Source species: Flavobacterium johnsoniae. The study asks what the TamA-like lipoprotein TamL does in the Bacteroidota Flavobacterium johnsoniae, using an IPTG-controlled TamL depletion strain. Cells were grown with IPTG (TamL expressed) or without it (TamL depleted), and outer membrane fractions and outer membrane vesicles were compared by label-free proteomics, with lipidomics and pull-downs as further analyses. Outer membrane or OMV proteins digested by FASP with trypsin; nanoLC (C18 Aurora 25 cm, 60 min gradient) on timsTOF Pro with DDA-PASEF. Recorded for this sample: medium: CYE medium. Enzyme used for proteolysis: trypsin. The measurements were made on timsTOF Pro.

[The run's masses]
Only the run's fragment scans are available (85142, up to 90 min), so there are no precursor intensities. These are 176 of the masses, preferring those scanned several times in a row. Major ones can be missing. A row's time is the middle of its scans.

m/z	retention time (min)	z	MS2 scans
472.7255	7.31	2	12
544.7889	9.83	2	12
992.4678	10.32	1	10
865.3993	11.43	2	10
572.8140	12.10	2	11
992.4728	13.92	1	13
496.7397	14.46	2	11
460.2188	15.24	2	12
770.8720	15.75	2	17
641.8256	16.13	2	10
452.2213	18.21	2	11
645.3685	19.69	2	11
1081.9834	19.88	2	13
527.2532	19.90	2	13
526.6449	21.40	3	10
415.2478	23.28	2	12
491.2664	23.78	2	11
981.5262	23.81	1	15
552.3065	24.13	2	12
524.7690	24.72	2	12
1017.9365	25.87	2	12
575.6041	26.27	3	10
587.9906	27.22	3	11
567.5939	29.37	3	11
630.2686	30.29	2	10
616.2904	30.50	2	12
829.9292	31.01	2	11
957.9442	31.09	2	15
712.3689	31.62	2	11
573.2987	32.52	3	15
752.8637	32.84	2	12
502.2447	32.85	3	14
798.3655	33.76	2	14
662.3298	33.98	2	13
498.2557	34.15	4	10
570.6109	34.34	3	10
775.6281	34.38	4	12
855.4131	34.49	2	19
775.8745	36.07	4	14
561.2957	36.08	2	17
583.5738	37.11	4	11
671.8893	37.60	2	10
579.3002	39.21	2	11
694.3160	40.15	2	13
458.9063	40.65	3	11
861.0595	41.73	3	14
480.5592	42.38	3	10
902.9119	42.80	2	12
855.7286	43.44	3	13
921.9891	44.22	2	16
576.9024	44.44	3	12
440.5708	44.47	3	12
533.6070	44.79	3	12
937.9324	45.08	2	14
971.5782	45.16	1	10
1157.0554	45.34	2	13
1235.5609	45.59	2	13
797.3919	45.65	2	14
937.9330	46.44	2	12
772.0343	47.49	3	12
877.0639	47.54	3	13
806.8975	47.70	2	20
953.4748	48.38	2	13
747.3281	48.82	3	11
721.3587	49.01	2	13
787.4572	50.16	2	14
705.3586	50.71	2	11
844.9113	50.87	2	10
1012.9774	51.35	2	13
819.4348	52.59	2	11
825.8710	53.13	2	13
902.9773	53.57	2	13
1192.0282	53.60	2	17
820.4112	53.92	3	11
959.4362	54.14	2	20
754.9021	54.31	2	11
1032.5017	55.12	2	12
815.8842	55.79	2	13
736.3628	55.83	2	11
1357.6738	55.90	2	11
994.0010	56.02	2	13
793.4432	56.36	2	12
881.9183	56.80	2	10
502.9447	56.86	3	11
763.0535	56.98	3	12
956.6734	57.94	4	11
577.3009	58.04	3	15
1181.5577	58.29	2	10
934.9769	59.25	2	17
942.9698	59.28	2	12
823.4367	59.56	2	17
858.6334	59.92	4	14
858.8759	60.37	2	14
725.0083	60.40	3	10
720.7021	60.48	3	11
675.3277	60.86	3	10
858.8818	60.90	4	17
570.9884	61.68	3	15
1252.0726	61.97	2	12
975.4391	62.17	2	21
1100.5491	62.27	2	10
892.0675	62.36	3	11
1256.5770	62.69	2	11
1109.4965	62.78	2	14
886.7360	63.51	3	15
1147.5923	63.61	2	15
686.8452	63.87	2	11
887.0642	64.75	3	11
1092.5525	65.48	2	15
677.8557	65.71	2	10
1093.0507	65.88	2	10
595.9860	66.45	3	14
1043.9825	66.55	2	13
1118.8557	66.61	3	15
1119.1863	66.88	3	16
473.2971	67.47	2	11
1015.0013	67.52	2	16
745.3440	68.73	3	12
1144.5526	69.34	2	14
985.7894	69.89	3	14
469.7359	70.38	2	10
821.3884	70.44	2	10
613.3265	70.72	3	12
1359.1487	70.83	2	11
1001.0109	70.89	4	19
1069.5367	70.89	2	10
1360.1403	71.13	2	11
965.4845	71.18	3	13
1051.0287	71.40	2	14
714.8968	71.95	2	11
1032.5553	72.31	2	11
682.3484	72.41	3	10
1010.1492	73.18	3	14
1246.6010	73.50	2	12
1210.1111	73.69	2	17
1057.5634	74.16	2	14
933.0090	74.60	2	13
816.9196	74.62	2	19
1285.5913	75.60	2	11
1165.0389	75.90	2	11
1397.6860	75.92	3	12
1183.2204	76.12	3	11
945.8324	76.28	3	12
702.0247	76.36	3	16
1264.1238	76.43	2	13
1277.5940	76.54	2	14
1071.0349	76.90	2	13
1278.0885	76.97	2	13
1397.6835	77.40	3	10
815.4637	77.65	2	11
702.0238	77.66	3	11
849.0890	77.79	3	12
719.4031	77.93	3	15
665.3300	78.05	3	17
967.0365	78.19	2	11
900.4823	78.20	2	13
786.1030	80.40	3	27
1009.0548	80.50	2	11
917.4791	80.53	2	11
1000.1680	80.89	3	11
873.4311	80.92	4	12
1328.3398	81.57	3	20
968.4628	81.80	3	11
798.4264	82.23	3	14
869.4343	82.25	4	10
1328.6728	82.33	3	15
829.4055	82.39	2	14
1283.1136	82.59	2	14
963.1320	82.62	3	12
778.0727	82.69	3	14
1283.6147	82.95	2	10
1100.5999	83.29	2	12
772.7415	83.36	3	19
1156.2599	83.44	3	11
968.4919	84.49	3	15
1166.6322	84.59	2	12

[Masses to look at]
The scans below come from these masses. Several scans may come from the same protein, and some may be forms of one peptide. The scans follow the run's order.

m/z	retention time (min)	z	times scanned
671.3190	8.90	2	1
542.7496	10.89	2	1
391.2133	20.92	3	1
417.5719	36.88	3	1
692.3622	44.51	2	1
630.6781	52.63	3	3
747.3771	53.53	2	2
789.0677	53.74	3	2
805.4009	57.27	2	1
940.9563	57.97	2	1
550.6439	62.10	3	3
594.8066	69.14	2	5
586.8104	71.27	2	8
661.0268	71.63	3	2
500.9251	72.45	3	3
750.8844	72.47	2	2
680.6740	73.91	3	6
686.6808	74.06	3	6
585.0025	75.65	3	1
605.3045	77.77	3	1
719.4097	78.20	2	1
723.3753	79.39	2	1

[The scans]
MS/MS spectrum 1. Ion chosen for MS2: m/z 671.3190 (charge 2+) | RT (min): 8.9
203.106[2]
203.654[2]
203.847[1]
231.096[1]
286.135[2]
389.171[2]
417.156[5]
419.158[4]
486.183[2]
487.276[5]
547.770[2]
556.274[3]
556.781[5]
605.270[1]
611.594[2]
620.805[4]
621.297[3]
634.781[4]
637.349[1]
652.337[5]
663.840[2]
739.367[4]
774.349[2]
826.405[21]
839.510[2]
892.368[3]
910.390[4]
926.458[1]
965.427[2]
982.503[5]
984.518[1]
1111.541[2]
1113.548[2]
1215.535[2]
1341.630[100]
Interpretation: TEEGVSSGYREK
Reliability: 99%
Other contenders: none
Source protein: Glutamate--tRNA ligase (gltX, A5FL73)
Peak labels: 652.337 is y5 | 739.367 is y6 | 826.405 is y7 | 982.503 is y9 | 1111.541 is y10 | 556.274 is y10²⁺ | 620.805 is y11²⁺ | 231.096 is b2 | 417.156 is b4 | 910.390 is b9 | 547.770 is y10-NH3²⁺ | 892.368 is b9-H2O | 203.106 is a2 | 1341.630 is precursor

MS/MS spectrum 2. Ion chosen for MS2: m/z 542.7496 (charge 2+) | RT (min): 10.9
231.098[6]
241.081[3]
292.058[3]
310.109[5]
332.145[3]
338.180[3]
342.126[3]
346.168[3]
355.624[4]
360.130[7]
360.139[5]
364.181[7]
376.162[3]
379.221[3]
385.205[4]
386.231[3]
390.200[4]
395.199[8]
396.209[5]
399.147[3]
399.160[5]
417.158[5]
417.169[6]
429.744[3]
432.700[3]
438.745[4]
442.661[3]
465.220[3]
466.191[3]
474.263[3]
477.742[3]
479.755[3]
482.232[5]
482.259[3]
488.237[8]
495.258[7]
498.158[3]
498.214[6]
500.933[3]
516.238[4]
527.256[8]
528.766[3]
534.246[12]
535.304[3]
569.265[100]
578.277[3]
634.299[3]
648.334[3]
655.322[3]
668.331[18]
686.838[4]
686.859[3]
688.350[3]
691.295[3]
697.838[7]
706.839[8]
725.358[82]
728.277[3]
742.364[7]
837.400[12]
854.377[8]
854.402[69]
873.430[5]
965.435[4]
Compared with scan 1, this peptide measures about 257.14 Da lighter. The peaks in common include scan 1's b2 and b4. Moved by the same mass: that scan's y5 to 395.199 (y3 here), y6 to 482.232 (y4 here), y7 to 569.265 (y5 here), y9 to 725.358 (y7 here), y10 to 854.402 (y8 here).
Interpretation: TEEGVSSGYR
Reliability: 99%
Other contenders: none
Source protein: Glutamate--tRNA ligase (gltX, A5FL73)
Peak labels: 338.180 is y2 | 395.199 is y3 | 482.232 is y4 | 569.265 is y5 | 668.331 is y6 | 725.358 is y7 | 854.402 is y8 | 231.098 is b2 | 360.139 is b3 | 417.158 is b4 | 516.238 is b5 | 965.435 is y9-H2O | 342.126 is b3-H2O | 399.147 is b4-H2O | 498.214 is b5-H2O | 332.145 is a3 | 534.246 is precursor-NH3²⁺

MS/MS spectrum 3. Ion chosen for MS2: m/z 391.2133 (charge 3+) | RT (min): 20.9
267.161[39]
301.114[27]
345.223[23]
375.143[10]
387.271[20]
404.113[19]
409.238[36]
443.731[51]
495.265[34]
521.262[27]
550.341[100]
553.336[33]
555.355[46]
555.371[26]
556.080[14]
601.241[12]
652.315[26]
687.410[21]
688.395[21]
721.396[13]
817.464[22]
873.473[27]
Interpretation: IANGEHYVIR
Reliability: 90%
Other contenders: none
Source protein: Glutamate--tRNA ligase (gltX, A5FL73)
Peak labels: 387.271 is y3 | 550.341 is y4 | 873.473 is y7 | 267.161 is y4-NH3²⁺ | 521.262 is y9-NH3²⁺ | 301.114 is NGE internal

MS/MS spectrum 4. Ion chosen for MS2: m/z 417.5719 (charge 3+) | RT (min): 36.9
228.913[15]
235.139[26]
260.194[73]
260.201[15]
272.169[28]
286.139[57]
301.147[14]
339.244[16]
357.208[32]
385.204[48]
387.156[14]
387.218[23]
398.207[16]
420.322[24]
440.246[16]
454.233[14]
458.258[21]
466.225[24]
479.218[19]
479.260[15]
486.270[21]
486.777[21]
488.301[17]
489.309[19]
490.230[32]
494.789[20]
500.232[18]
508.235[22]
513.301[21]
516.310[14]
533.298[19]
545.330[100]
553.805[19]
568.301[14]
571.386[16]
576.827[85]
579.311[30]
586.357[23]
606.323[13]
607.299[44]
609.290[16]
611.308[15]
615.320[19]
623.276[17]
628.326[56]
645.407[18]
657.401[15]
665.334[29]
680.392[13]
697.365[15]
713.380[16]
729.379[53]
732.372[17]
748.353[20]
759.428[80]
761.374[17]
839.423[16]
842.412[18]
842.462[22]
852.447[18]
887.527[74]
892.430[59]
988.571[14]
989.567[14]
Interpretation: VYTKDVGIDIK
Reliability: 99%
Other contenders: none
Source protein: SusC-like TonB-dependent receptor (Fjoh_4814, A5FAF5)
Peak labels: 260.194 is y2 | 488.301 is y4 | 545.330 is y5 | 759.428 is y7 | 887.527 is y8 | 988.571 is y9 | 494.789 is y9²⁺ | 607.299 is b5 | 357.208 is y3-H2O | 486.270 is y9-NH3²⁺ | 579.311 is a5 | 286.139 is GID internal | 486.777 is y9-NH3²⁺+i | 989.567 is y9+i

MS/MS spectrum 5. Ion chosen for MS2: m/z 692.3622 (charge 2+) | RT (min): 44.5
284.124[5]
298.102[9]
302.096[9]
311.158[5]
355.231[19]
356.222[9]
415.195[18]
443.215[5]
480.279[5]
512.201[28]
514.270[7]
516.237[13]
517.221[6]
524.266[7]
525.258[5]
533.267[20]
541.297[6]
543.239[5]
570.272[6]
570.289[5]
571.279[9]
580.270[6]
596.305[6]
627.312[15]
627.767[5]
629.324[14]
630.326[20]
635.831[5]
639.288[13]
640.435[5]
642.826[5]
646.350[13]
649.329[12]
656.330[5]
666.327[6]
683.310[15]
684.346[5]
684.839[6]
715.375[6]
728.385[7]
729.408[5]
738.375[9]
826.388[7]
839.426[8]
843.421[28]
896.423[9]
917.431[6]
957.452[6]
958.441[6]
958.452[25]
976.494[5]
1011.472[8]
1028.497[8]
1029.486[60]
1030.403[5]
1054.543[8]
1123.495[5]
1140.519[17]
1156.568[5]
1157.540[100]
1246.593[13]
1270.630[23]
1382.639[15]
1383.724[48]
Interpretation: none found

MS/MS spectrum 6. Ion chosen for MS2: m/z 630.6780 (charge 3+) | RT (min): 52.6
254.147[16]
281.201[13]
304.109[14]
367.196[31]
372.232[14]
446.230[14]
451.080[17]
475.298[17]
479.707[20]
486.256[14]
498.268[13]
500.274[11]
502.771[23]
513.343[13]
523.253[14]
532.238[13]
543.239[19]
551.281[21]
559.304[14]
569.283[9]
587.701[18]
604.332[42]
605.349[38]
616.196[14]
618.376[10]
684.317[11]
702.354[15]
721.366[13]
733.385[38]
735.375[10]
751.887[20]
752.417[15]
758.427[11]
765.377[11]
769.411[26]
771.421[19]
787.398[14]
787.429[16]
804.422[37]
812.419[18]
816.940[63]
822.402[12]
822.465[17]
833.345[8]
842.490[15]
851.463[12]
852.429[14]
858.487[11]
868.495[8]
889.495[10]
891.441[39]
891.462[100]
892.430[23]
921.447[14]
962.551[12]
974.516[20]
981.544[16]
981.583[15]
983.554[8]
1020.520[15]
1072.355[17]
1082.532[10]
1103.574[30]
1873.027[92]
Interpretation: EKLDTSLVISAEETAKR
Reliability: 99%
Other contenders: none
Source protein: Glutamate--tRNA ligase (gltX, A5FL73)
Peak labels: 475.298 is y4 | 733.385 is y6 | 367.196 is y6²⁺ | 804.422 is y7 | 891.462 is y8 | 446.230 is y8²⁺ | 502.771 is y9²⁺ | 816.940 is y15²⁺ | 486.256 is b4 | 787.398 is y7-NH3 | 751.887 is y14-NH3²⁺ | 769.411 is b7-H2O

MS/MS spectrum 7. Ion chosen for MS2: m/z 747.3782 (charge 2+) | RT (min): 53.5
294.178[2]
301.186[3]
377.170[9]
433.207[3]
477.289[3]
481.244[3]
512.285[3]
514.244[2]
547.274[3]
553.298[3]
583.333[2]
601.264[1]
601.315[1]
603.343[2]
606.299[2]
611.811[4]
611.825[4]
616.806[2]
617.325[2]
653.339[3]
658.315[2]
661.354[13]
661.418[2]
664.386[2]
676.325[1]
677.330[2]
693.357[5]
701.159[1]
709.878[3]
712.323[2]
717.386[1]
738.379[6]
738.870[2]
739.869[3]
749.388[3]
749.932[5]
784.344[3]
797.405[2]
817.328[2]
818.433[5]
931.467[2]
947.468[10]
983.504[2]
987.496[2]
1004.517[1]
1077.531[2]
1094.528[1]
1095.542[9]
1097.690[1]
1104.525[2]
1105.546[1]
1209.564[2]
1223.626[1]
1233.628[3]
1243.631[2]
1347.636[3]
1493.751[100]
Interpretation: GDVKFETNLLDDK
Reliability: 99%
Other contenders: none
Source protein: Glutamate--tRNA ligase (gltX, A5FL73)
Peak labels: 377.170 is y3 | 603.343 is y5 | 717.386 is y6 | 818.433 is y7 | 947.468 is y8 | 1094.528 is y9 | 611.825 is y10²⁺ | 661.354 is y11²⁺ | 676.325 is b6 | 1004.517 is b9 | 616.806 is b11²⁺ | 1347.636 is b12 | 1077.531 is y9-NH3 | 658.315 is b6-H2O | 987.496 is b9-NH3 | 738.379 is precursor-H2O²⁺ | 738.870 is precursor-NH3²⁺ | 1493.751 is precursor

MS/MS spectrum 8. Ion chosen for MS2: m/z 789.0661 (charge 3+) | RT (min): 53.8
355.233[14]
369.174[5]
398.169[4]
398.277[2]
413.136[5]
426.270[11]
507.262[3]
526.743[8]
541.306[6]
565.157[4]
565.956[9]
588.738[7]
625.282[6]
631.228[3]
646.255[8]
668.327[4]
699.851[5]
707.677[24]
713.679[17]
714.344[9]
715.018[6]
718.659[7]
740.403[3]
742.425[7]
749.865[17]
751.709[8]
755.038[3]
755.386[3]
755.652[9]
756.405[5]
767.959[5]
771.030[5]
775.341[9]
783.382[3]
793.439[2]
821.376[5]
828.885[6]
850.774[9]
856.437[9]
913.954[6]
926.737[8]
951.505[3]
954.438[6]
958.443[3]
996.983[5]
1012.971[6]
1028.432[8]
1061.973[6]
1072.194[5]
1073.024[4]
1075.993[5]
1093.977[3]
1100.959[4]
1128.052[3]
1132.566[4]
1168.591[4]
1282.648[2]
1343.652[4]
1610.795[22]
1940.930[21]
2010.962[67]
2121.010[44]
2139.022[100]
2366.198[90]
Interpretation: LLQADDVITNNGKTVN[+0.9840]GVDYSK
Reliability: 45%
Other contenders: none
Source protein: SusC-like TonB-dependent receptor (Fjoh_4814, A5FAF5), if the peptide is right
Peak labels: 668.327 is y6 | 1168.591 is y11 | 1282.648 is y12 | 1610.795 is y15 | 2010.962 is y19 | 2139.022 is y20 | 713.679 is y20³⁺ | 355.233 is b3 | 426.270 is b4 | 541.306 is b5 | 755.386 is b7 | 996.983 is y19-H2O²⁺ | 2121.010 is y20-H2O | 951.505 is b9-H2O | 398.277 is a4 | 783.382 is precursor-NH3³⁺

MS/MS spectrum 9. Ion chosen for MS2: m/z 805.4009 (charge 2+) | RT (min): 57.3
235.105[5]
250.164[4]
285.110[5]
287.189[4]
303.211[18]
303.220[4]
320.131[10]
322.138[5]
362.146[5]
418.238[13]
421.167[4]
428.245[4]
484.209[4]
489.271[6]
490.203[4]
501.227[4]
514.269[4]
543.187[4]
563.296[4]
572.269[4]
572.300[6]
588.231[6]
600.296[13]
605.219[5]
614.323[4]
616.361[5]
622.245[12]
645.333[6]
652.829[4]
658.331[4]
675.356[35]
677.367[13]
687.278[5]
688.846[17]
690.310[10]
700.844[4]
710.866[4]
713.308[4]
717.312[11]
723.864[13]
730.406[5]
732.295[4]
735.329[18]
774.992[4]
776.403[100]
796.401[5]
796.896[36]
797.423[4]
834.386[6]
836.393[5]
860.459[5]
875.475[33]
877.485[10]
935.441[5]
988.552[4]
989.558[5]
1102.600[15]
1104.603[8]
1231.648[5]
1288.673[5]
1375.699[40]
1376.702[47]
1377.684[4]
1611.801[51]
Interpretation: YASGENLVTWADKR
Reliability: 99%
Other contenders: none
Source protein: SusC-like TonB-dependent receptor (Fjoh_4814, A5FAF5)
Peak labels: 303.211 is y2 | 418.238 is y3 | 489.271 is y4 | 675.356 is y5 | 776.403 is y6 | 875.475 is y7 | 988.552 is y8 | 1102.600 is y9 | 1231.648 is y10 | 1288.673 is y11 | 1375.699 is y12 | 723.864 is y13²⁺ | 235.105 is b2 | 322.138 is b3 | 622.245 is b6 | 735.329 is b7 | 834.386 is b8 | 935.441 is b9 | 658.331 is y5-NH3 | 490.203 is b5-H2O | 605.219 is b6-NH3 | 717.312 is b7-H2O | 796.401 is precursor-H2O²⁺ | 796.896 is precursor-NH3²⁺ | 1376.702 is y12+i

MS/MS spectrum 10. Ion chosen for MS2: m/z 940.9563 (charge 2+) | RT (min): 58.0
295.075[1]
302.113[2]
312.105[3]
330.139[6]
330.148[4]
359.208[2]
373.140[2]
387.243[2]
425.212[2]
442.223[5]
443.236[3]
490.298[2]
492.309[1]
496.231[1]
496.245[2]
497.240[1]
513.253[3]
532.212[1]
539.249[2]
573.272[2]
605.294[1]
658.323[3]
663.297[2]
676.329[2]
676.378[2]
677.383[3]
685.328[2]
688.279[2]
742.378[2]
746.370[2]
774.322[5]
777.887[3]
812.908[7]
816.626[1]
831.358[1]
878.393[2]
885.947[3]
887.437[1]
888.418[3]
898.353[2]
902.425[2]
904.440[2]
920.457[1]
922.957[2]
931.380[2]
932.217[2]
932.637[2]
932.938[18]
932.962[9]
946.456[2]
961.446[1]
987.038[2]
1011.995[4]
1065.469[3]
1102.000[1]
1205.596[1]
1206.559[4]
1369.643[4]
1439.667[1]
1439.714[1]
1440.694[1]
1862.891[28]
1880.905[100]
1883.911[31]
Interpretation: QEALAYDLGEDWSQKK
Reliability: 90%
Other contenders: none
Source protein: a variant or close relative of Helix-turn-helix domain-containing protein (SAMN05444388_102580, A0A1M5JKJ4)
Peak labels: 490.298 is y4 | 676.378 is y5 | 920.457 is y7 | 1205.596 is y10 | 1439.667 is y12 | 442.223 is b4 | 676.329 is b6 | 904.440 is b8 | 961.446 is b9 | 902.425 is y7-H2O | 496.245 is b5-NH3 | 658.323 is b6-H2O | 774.322 is b7-NH3 | 1880.905 is precursor

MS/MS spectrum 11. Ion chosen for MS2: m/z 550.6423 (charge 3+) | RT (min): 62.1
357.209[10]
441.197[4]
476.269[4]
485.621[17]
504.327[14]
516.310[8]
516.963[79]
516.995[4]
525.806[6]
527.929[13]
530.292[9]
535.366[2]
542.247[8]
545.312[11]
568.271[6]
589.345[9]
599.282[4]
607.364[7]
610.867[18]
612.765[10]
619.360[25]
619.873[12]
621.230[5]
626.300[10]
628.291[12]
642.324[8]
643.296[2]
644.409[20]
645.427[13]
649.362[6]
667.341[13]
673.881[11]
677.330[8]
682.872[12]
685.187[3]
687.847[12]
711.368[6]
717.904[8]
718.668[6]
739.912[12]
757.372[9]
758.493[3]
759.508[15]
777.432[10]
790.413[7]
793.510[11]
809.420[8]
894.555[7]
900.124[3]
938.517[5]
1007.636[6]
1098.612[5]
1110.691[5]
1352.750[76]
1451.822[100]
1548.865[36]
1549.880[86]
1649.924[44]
Interpretation: TPVDETLHLKDIIR
Reliability: 99%
Other contenders: none
Source protein: Glutamate--tRNA ligase (gltX, A5FL73)
Peak labels: 516.310 is y4 | 644.409 is y5 | 894.555 is y7 | 1007.636 is y8 | 504.327 is y8²⁺ | 619.360 is y10²⁺ | 1352.750 is y11 | 1451.822 is y12 | 1548.865 is y13 | 516.963 is y13³⁺ | 542.247 is b5 | 643.296 is b6 | 717.904 is y12-NH3²⁺ | 1649.924 is precursor | 441.197 is PVDE internal

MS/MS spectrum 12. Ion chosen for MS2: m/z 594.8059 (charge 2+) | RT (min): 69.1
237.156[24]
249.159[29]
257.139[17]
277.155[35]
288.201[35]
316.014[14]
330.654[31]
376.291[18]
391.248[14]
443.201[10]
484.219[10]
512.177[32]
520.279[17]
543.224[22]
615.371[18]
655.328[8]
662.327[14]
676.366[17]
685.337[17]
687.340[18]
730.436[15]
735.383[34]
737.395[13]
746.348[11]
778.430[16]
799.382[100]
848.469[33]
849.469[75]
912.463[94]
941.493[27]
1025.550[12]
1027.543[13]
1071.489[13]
Interpretation: YLLNM[+15.9949]SYLR
Reliability: 99%
Other contenders: none
Source protein: SusC-like TonB-dependent receptor (Fjoh_4814, A5FAF5)
Peak labels: 288.201 is y2 | 685.337 is y5 | 799.382 is y6 | 912.463 is y7 | 1025.550 is y8 | 277.155 is b2 | 735.383 is y6-CH4SO | 848.469 is y7-CH4SO | 249.159 is a2

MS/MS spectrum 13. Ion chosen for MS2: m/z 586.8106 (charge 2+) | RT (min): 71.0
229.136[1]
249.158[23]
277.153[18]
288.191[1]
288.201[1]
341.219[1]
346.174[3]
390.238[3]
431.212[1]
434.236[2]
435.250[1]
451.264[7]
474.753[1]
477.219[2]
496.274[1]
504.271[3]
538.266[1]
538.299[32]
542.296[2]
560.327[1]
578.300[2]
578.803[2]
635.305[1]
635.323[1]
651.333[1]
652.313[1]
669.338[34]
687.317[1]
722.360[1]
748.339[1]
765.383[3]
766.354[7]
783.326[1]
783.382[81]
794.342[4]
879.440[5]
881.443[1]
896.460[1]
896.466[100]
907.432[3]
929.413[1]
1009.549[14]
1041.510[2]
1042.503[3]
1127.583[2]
Against scan 12, this peptide measures about 15.99 Da lighter. The peaks in common include scan 12's b2 and y2. Shifted by that mass: that scan's y5 to 669.338, y6 to 783.382, y7 to 896.466, y8 to 1009.549.
Interpretation: YLLNMSYLR
Reliability: 99%
Other contenders: none
Source protein: SusC-like TonB-dependent receptor (Fjoh_4814, A5FAF5)
Peak labels: 288.201 is y2 | 451.264 is y3 | 538.299 is y4 | 669.338 is y5 | 783.382 is y6 | 896.466 is y7 | 1009.549 is y8 | 277.153 is b2 | 390.238 is b3 | 635.323 is b5 | 722.360 is b6 | 434.236 is y3-NH3 | 651.333 is y5-H2O | 652.313 is y5-NH3 | 766.354 is y6-NH3 | 879.440 is y7-NH3 | 496.274 is y8-H2O²⁺ | 249.158 is a2 | 578.300 is precursor-NH3²⁺ | 341.219 is LLN internal | 578.803 is precursor-NH3²⁺+i

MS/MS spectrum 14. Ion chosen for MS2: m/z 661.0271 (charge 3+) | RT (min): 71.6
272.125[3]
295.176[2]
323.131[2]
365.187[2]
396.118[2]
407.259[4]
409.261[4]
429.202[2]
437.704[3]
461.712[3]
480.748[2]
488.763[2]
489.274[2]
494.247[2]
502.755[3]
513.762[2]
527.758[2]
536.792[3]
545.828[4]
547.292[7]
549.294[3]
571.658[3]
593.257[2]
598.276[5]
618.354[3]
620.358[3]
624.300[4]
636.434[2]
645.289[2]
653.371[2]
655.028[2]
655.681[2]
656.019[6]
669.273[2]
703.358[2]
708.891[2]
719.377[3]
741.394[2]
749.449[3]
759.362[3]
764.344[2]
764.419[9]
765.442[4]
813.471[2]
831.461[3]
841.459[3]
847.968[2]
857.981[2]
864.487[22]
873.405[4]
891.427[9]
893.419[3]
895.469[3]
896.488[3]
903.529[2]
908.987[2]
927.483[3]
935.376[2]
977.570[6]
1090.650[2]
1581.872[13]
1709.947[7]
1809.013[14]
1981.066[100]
Relative to scan 7, this peptide measures about 487.32 Da heavier. Shifted by that mass: that scan's y3 to 864.487 (y7 here), y5 to 1090.650 (y9 here), y9 to 1581.872 (y13 here).
Interpretation: GDVKFETNLLDDKVLFK
Reliability: 99%
Other contenders: none
Source protein: Glutamate--tRNA ligase (gltX, A5FL73)
Peak labels: 407.259 is y3 | 749.449 is y6 | 864.487 is y7 | 977.570 is y8 | 1090.650 is y9 | 545.828 is y9²⁺ | 653.371 is y11²⁺ | 1581.872 is y13 | 1709.947 is y14 | 1809.013 is y15 | 272.125 is b3 | 547.292 is b5 | 891.427 is b8 | 502.755 is b9²⁺ | 708.891 is y12-H2O²⁺ | 896.488 is y15-NH3²⁺ | 759.362 is b7-H2O | 873.405 is b8-H2O | 437.704 is b8-NH3²⁺ | 494.247 is b9-NH3²⁺ | 908.987 is b16-H2O²⁺ | 655.028 is precursor-H2O³⁺ | 1981.066 is precursor

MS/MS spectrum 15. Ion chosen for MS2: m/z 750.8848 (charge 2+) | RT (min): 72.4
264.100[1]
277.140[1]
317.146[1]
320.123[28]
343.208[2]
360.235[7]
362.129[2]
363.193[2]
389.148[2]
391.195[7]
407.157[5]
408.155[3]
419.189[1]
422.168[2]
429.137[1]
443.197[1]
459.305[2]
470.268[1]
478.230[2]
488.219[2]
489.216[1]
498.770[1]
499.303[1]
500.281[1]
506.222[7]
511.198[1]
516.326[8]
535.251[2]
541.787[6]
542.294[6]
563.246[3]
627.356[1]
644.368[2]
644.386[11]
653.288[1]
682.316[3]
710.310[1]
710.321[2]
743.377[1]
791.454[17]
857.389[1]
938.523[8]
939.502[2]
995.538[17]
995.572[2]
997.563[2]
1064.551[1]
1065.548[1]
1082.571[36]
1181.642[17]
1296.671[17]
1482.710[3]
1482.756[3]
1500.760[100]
Interpretation: GFDVSGFFQGVGKR
Reliability: 99%
Other contenders: none
Source protein: SusC-like TonB-dependent receptor (Fjoh_4814, A5FAF5)
Peak labels: 360.235 is y3 | 459.305 is y4 | 516.326 is y5 | 644.386 is y6 | 791.454 is y7 | 938.523 is y8 | 995.538 is y9 | 1082.571 is y10 | 541.787 is y10²⁺ | 1181.642 is y11 | 1296.671 is y12 | 320.123 is b3 | 419.189 is b4 | 506.222 is b5 | 563.246 is b6 | 710.310 is b7 | 857.389 is b8 | 343.208 is y3-NH3 | 499.303 is y5-NH3 | 627.356 is y6-NH3 | 1064.551 is y10-H2O | 1065.548 is y10-NH3 | 488.219 is b5-H2O | 391.195 is a4 | 478.230 is a5 | 535.251 is a6 | 682.316 is a7 | 1500.760 is precursor | 542.294 is y10²⁺+i

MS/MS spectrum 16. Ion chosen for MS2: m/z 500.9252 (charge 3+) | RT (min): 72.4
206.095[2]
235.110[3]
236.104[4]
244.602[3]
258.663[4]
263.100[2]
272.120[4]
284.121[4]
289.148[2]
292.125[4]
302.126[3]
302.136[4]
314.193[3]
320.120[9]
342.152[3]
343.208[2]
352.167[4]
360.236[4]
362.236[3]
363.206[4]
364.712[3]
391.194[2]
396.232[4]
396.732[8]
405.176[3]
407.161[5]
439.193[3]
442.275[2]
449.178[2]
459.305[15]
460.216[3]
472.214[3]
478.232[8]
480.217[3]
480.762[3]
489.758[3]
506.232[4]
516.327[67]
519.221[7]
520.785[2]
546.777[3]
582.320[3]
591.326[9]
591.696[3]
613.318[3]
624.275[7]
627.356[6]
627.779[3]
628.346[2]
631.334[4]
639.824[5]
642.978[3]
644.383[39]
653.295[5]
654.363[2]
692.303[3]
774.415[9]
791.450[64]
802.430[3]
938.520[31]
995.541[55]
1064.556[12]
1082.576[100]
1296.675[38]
The same neutral mass as scan 15, at another charge and at about the same time. Recurring here: scan 15's y4, y5, y6, y7, y8, y9, y10 and y12.
Interpretation: GFDVSGFFQGVGKR
Reliability: 99%
Other contenders: none
Source protein: SusC-like TonB-dependent receptor (Fjoh_4814, A5FAF5)
Peak labels: 360.236 is y3 | 459.305 is y4 | 516.327 is y5 | 258.663 is y5²⁺ | 644.383 is y6 | 791.450 is y7 | 396.232 is y7²⁺ | 938.520 is y8 | 995.541 is y9 | 1082.576 is y10 | 591.326 is y11²⁺ | 1296.675 is y12 | 320.120 is b3 | 506.232 is b5 | 343.208 is y3-NH3 | 442.275 is y4-NH3 | 627.356 is y6-NH3 | 774.415 is y7-NH3 | 489.758 is y9-NH3²⁺ | 1064.556 is y10-H2O | 582.320 is y11-H2O²⁺ | 639.824 is y12-H2O²⁺ | 692.303 is b7-H2O | 292.125 is a3 | 478.232 is a5 | 302.136 is DVS internal | 352.167 is GFF internal

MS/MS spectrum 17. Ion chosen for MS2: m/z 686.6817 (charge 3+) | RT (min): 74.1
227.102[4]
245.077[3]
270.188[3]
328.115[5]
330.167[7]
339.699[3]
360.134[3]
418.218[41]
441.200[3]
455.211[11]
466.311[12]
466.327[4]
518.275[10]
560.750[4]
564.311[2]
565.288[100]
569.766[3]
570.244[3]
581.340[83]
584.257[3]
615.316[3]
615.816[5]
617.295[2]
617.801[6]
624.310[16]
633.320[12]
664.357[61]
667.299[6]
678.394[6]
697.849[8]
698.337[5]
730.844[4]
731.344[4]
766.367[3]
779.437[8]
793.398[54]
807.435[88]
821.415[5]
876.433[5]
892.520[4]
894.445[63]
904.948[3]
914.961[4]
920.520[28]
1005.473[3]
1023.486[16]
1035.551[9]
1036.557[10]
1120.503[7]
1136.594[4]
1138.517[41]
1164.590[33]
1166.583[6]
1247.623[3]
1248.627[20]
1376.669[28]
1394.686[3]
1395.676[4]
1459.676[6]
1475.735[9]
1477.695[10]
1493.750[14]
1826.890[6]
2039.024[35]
Interpretation: RLPVDPEIDETEVFWGR
Reliability: 99%
Other contenders: none
Source protein: SusC-like TonB-dependent receptor (Fjoh_4814, A5FAF5)
Peak labels: 418.218 is y3 | 565.288 is y4 | 664.357 is y5 | 793.398 is y6 | 894.445 is y7 | 1023.486 is y8 | 1138.517 is y9 | 569.766 is y9²⁺ | 1477.695 is y12 | 270.188 is b2 | 466.311 is b4 | 581.340 is b5 | 678.394 is b6 | 339.699 is b6²⁺ | 807.435 is b7 | 920.520 is b8 | 1035.551 is b9 | 518.275 is b9²⁺ | 1164.590 is b10 | 633.320 is b11²⁺ | 1394.686 is b12 | 697.849 is b12²⁺ | 1493.750 is b13 | 1826.890 is b15 | 876.433 is y7-H2O | 1005.473 is y8-H2O | 1120.503 is y9-H2O | 560.750 is y9-H2O²⁺ | 617.295 is y10-H2O²⁺ | 1459.676 is y12-H2O | 730.844 is y12-NH3²⁺ | 564.311 is b5-NH3 | 1247.623 is b11-H2O | 624.310 is b11-H2O²⁺ | 1376.669 is b12-H2O | 1475.735 is b13-H2O | 904.948 is b15-H2O²⁺ | 779.437 is a7 | 892.520 is a8 | 1136.594 is a10 | 227.102 is PE internal | 245.077 is DE internal | 330.167 is TEV internal | 441.200 is VDPE internal | 455.211 is DPEI internal | 584.257 is PEIDE internal | 731.344 is y12-NH3²⁺+i | 1036.557 is b9+i

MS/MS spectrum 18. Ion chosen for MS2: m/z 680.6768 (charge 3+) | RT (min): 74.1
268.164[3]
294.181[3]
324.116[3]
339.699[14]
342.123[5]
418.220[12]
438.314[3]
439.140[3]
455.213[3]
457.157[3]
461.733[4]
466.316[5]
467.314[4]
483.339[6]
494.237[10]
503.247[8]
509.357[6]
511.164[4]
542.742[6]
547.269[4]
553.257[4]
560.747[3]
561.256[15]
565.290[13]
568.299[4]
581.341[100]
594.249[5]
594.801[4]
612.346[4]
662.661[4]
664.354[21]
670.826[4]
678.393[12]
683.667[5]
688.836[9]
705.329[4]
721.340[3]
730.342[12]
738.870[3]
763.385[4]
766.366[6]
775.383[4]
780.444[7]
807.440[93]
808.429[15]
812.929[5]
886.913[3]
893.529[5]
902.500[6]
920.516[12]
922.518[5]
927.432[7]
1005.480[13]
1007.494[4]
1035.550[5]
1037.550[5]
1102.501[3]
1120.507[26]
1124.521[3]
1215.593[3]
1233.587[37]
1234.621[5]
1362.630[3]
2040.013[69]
Interpretation: RLPVDPEIDETE[-18.0106]VFWGR
Reliability: 40%
Other contenders: RLPVDPEIDET[-18.0106]EVFWGR (35%); RLPVDPEIDE[-18.0106]TEVFWGR (15%)
Localization is not certain.
Source protein: SusC-like TonB-dependent receptor (Fjoh_4814, A5FAF5)
Peak labels (best match): 418.220 is y3 | 565.290 is y4 | 664.354 is y5 | 775.383 is y6 | 1005.480 is y8 | 503.247 is y8²⁺ | 1120.507 is y9 | 560.747 is y9²⁺ | 1233.587 is y10 | 1362.630 is y11 | 730.342 is y12²⁺ | 466.316 is b4 | 581.341 is b5 | 678.393 is b6 | 339.699 is b6²⁺ | 807.440 is b7 | 920.516 is b8 | 1035.550 is b9 | 688.836 is b12²⁺ | 494.237 is y8-H2O²⁺ | 1102.501 is y9-H2O | 1215.593 is y10-H2O | 721.340 is y12-H2O²⁺ | 902.500 is b8-H2O | 2040.013 is precursor | 455.213 is DPEI internal | 457.157 is DETE[-18.0106] internal

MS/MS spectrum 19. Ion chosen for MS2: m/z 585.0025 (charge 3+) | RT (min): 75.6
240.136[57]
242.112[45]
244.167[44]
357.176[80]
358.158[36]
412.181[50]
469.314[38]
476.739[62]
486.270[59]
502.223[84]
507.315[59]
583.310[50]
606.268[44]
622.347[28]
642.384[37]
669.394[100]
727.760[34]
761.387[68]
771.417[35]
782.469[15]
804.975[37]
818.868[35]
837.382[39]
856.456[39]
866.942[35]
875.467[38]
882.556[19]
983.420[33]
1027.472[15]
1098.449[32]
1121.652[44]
Interpretation: GSIFNIEIPIAEPKPK
Reliability: 90%
Other contenders: none
Source protein: histidine kinase (SAMN05444388_12222, A0A1M5W2C1)
Peak labels: 244.167 is y2 | 469.314 is y4 | 669.394 is y6 | 782.469 is y7 | 1121.652 is y10 | 804.975 is y14²⁺ | 761.387 is b7 | 240.136 is b3-H2O | 502.223 is b5-NH3 | 856.456 is b8-H2O | 357.176 is NIE internal

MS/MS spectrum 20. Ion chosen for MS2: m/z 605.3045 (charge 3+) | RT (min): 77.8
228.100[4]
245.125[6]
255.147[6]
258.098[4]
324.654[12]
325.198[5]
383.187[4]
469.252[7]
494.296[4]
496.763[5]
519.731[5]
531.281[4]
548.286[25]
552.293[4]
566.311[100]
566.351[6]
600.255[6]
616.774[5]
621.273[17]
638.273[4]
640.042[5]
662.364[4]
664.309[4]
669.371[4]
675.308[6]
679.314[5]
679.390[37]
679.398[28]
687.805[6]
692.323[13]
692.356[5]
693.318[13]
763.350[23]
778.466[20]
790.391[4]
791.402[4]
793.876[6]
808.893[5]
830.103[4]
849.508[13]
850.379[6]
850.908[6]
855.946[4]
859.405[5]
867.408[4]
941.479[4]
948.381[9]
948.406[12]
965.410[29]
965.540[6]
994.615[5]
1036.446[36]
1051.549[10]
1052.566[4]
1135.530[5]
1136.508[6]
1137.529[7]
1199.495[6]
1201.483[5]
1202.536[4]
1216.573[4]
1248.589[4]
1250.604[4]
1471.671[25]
Interpretation: RDYWAASDAVLPFFR
Reliability: 99%
Other contenders: none
Source protein: SusC-like TonB-dependent receptor (Fjoh_4814, A5FAF5)
Peak labels: 469.252 is y3 | 566.311 is y4 | 679.390 is y5 | 778.466 is y6 | 849.508 is y7 | 1051.549 is y9 | 621.273 is b4 | 692.323 is b5 | 763.350 is b6 | 850.379 is b7 | 965.410 is b8 | 1036.446 is b9 | 1135.530 is b10 | 1248.589 is b11 | 662.364 is y5-NH3 | 948.381 is b8-NH3

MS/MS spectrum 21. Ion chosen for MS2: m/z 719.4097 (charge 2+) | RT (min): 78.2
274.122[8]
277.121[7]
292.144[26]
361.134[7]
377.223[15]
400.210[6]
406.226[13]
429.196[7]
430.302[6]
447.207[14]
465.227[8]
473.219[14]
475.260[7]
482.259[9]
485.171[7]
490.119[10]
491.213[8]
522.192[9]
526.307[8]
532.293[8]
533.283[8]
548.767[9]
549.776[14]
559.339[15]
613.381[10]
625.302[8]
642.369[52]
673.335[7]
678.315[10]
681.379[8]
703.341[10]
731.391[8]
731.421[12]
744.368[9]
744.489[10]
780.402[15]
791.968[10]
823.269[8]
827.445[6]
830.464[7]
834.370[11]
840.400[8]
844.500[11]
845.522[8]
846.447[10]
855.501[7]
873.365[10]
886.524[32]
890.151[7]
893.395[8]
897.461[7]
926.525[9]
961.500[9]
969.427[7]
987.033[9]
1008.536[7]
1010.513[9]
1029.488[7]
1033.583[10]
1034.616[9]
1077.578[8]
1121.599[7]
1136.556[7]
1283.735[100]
Interpretation: GPHLFDIVEIIGK
Reliability: 99%
Other contenders: none
Source protein: Glutamate--tRNA ligase (gltX, A5FL73)
Peak labels: 430.302 is y4 | 559.339 is y5 | 886.524 is y8 | 1033.583 is y9 | 1283.735 is y11 | 642.369 is y11²⁺ | 292.144 is b3 | 780.402 is b7 | 1121.599 is b10

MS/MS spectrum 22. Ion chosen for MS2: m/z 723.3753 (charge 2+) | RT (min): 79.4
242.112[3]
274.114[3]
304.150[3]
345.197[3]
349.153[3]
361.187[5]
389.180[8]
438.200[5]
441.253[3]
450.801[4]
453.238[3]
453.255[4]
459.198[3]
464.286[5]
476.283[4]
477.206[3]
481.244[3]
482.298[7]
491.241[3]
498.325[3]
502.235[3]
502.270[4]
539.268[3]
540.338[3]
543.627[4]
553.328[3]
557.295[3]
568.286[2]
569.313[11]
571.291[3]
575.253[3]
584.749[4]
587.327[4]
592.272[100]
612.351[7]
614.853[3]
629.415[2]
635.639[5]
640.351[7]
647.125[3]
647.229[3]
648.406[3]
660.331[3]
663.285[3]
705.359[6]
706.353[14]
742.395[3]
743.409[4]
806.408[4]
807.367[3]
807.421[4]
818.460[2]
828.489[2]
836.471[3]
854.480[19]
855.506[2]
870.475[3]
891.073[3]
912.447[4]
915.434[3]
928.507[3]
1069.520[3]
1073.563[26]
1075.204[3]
Interpretation: GMLAPGITLPGSFGQ
Reliability: 90%
Other contenders: none
Source protein: SusC-like TonB-dependent receptor (Fjoh_4814, A5FAF5)
Peak labels: 438.200 is y4 | 592.272 is y6 | 705.359 is y7 | 806.408 is y8 | 1073.563 is y11 | 640.351 is b7 | 854.480 is b9 | 477.206 is y5-H2O | 575.253 is y6-NH3 | 836.471 is b9-H2O | 242.112 is PGS internal | 349.153 is GSFG internal | 389.180 is PGSF internal | 482.298 is PGITL internal

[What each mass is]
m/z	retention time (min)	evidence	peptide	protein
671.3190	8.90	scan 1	TEEGVSSGYREK	gltX
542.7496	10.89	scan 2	TEEGVSSGYR	gltX
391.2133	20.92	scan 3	IANGEHYVIR	gltX
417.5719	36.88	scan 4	VYTKDVGIDIK	SusC-like TonB-dependent receptor (A5FAF5)
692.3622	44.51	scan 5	unknown	-
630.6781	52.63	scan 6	EKLDTSLVISAEETAKR	gltX
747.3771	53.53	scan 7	GDVKFETNLLDDK	gltX
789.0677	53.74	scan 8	LLQADDVITNNGKTVN[+0.9840]GVDYSK (only a guess)	SusC-like TonB-dependent receptor (A5FAF5), if the peptide is right
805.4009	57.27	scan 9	YASGENLVTWADKR	SusC-like TonB-dependent receptor (A5FAF5)
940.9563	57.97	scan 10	QEALAYDLGEDWSQKK	a variant or close relative of Helix-turn-helix domain-containing protein (A0A1M5JKJ4)
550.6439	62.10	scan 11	TPVDETLHLKDIIR	gltX
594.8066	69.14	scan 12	YLLNM[+15.9949]SYLR	SusC-like TonB-dependent receptor (A5FAF5)
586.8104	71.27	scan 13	YLLNMSYLR	SusC-like TonB-dependent receptor (A5FAF5)
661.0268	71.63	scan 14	GDVKFETNLLDDKVLFK	gltX
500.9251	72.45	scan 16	GFDVSGFFQGVGKR	SusC-like TonB-dependent receptor (A5FAF5)
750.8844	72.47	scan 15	GFDVSGFFQGVGKR	SusC-like TonB-dependent receptor (A5FAF5)
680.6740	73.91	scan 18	RLPVDPEIDETE[-18.0106]VFWGR (site uncertain)	SusC-like TonB-dependent receptor (A5FAF5)
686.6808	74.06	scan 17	RLPVDPEIDETEVFWGR	SusC-like TonB-dependent receptor (A5FAF5)
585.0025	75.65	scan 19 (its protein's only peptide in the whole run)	GSIFNIEIPIAEPKPK	histidine kinase (A0A1M5W2C1) (rests on one peptide)
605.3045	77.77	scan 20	RDYWAASDAVLPFFR	SusC-like TonB-dependent receptor (A5FAF5)
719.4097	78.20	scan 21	GPHLFDIVEIIGK	gltX
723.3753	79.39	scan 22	GMLAPGITLPGSFGQ	SusC-like TonB-dependent receptor (A5FAF5)

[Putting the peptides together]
- Scans 1, 2, 3, 6, 7, 11, 14 and 21: 8 peptides of Glutamate--tRNA ligase (gltX, A5FL73). These scans cover residues 137-163, 166-196, 280-291 and 475-487 of its 501 residues.
- Scans 4, 9, 12, 13, 15, 16, 17, 18, 20 and 22: 7 peptides of SusC-like TonB-dependent receptor (Fjoh_4814, A5FAF5). These scans cover residues 736-746, 764-778, 939-966, 1016-1024 and 1050-1079 of its 1095 residues. Scan 8 may belong here too.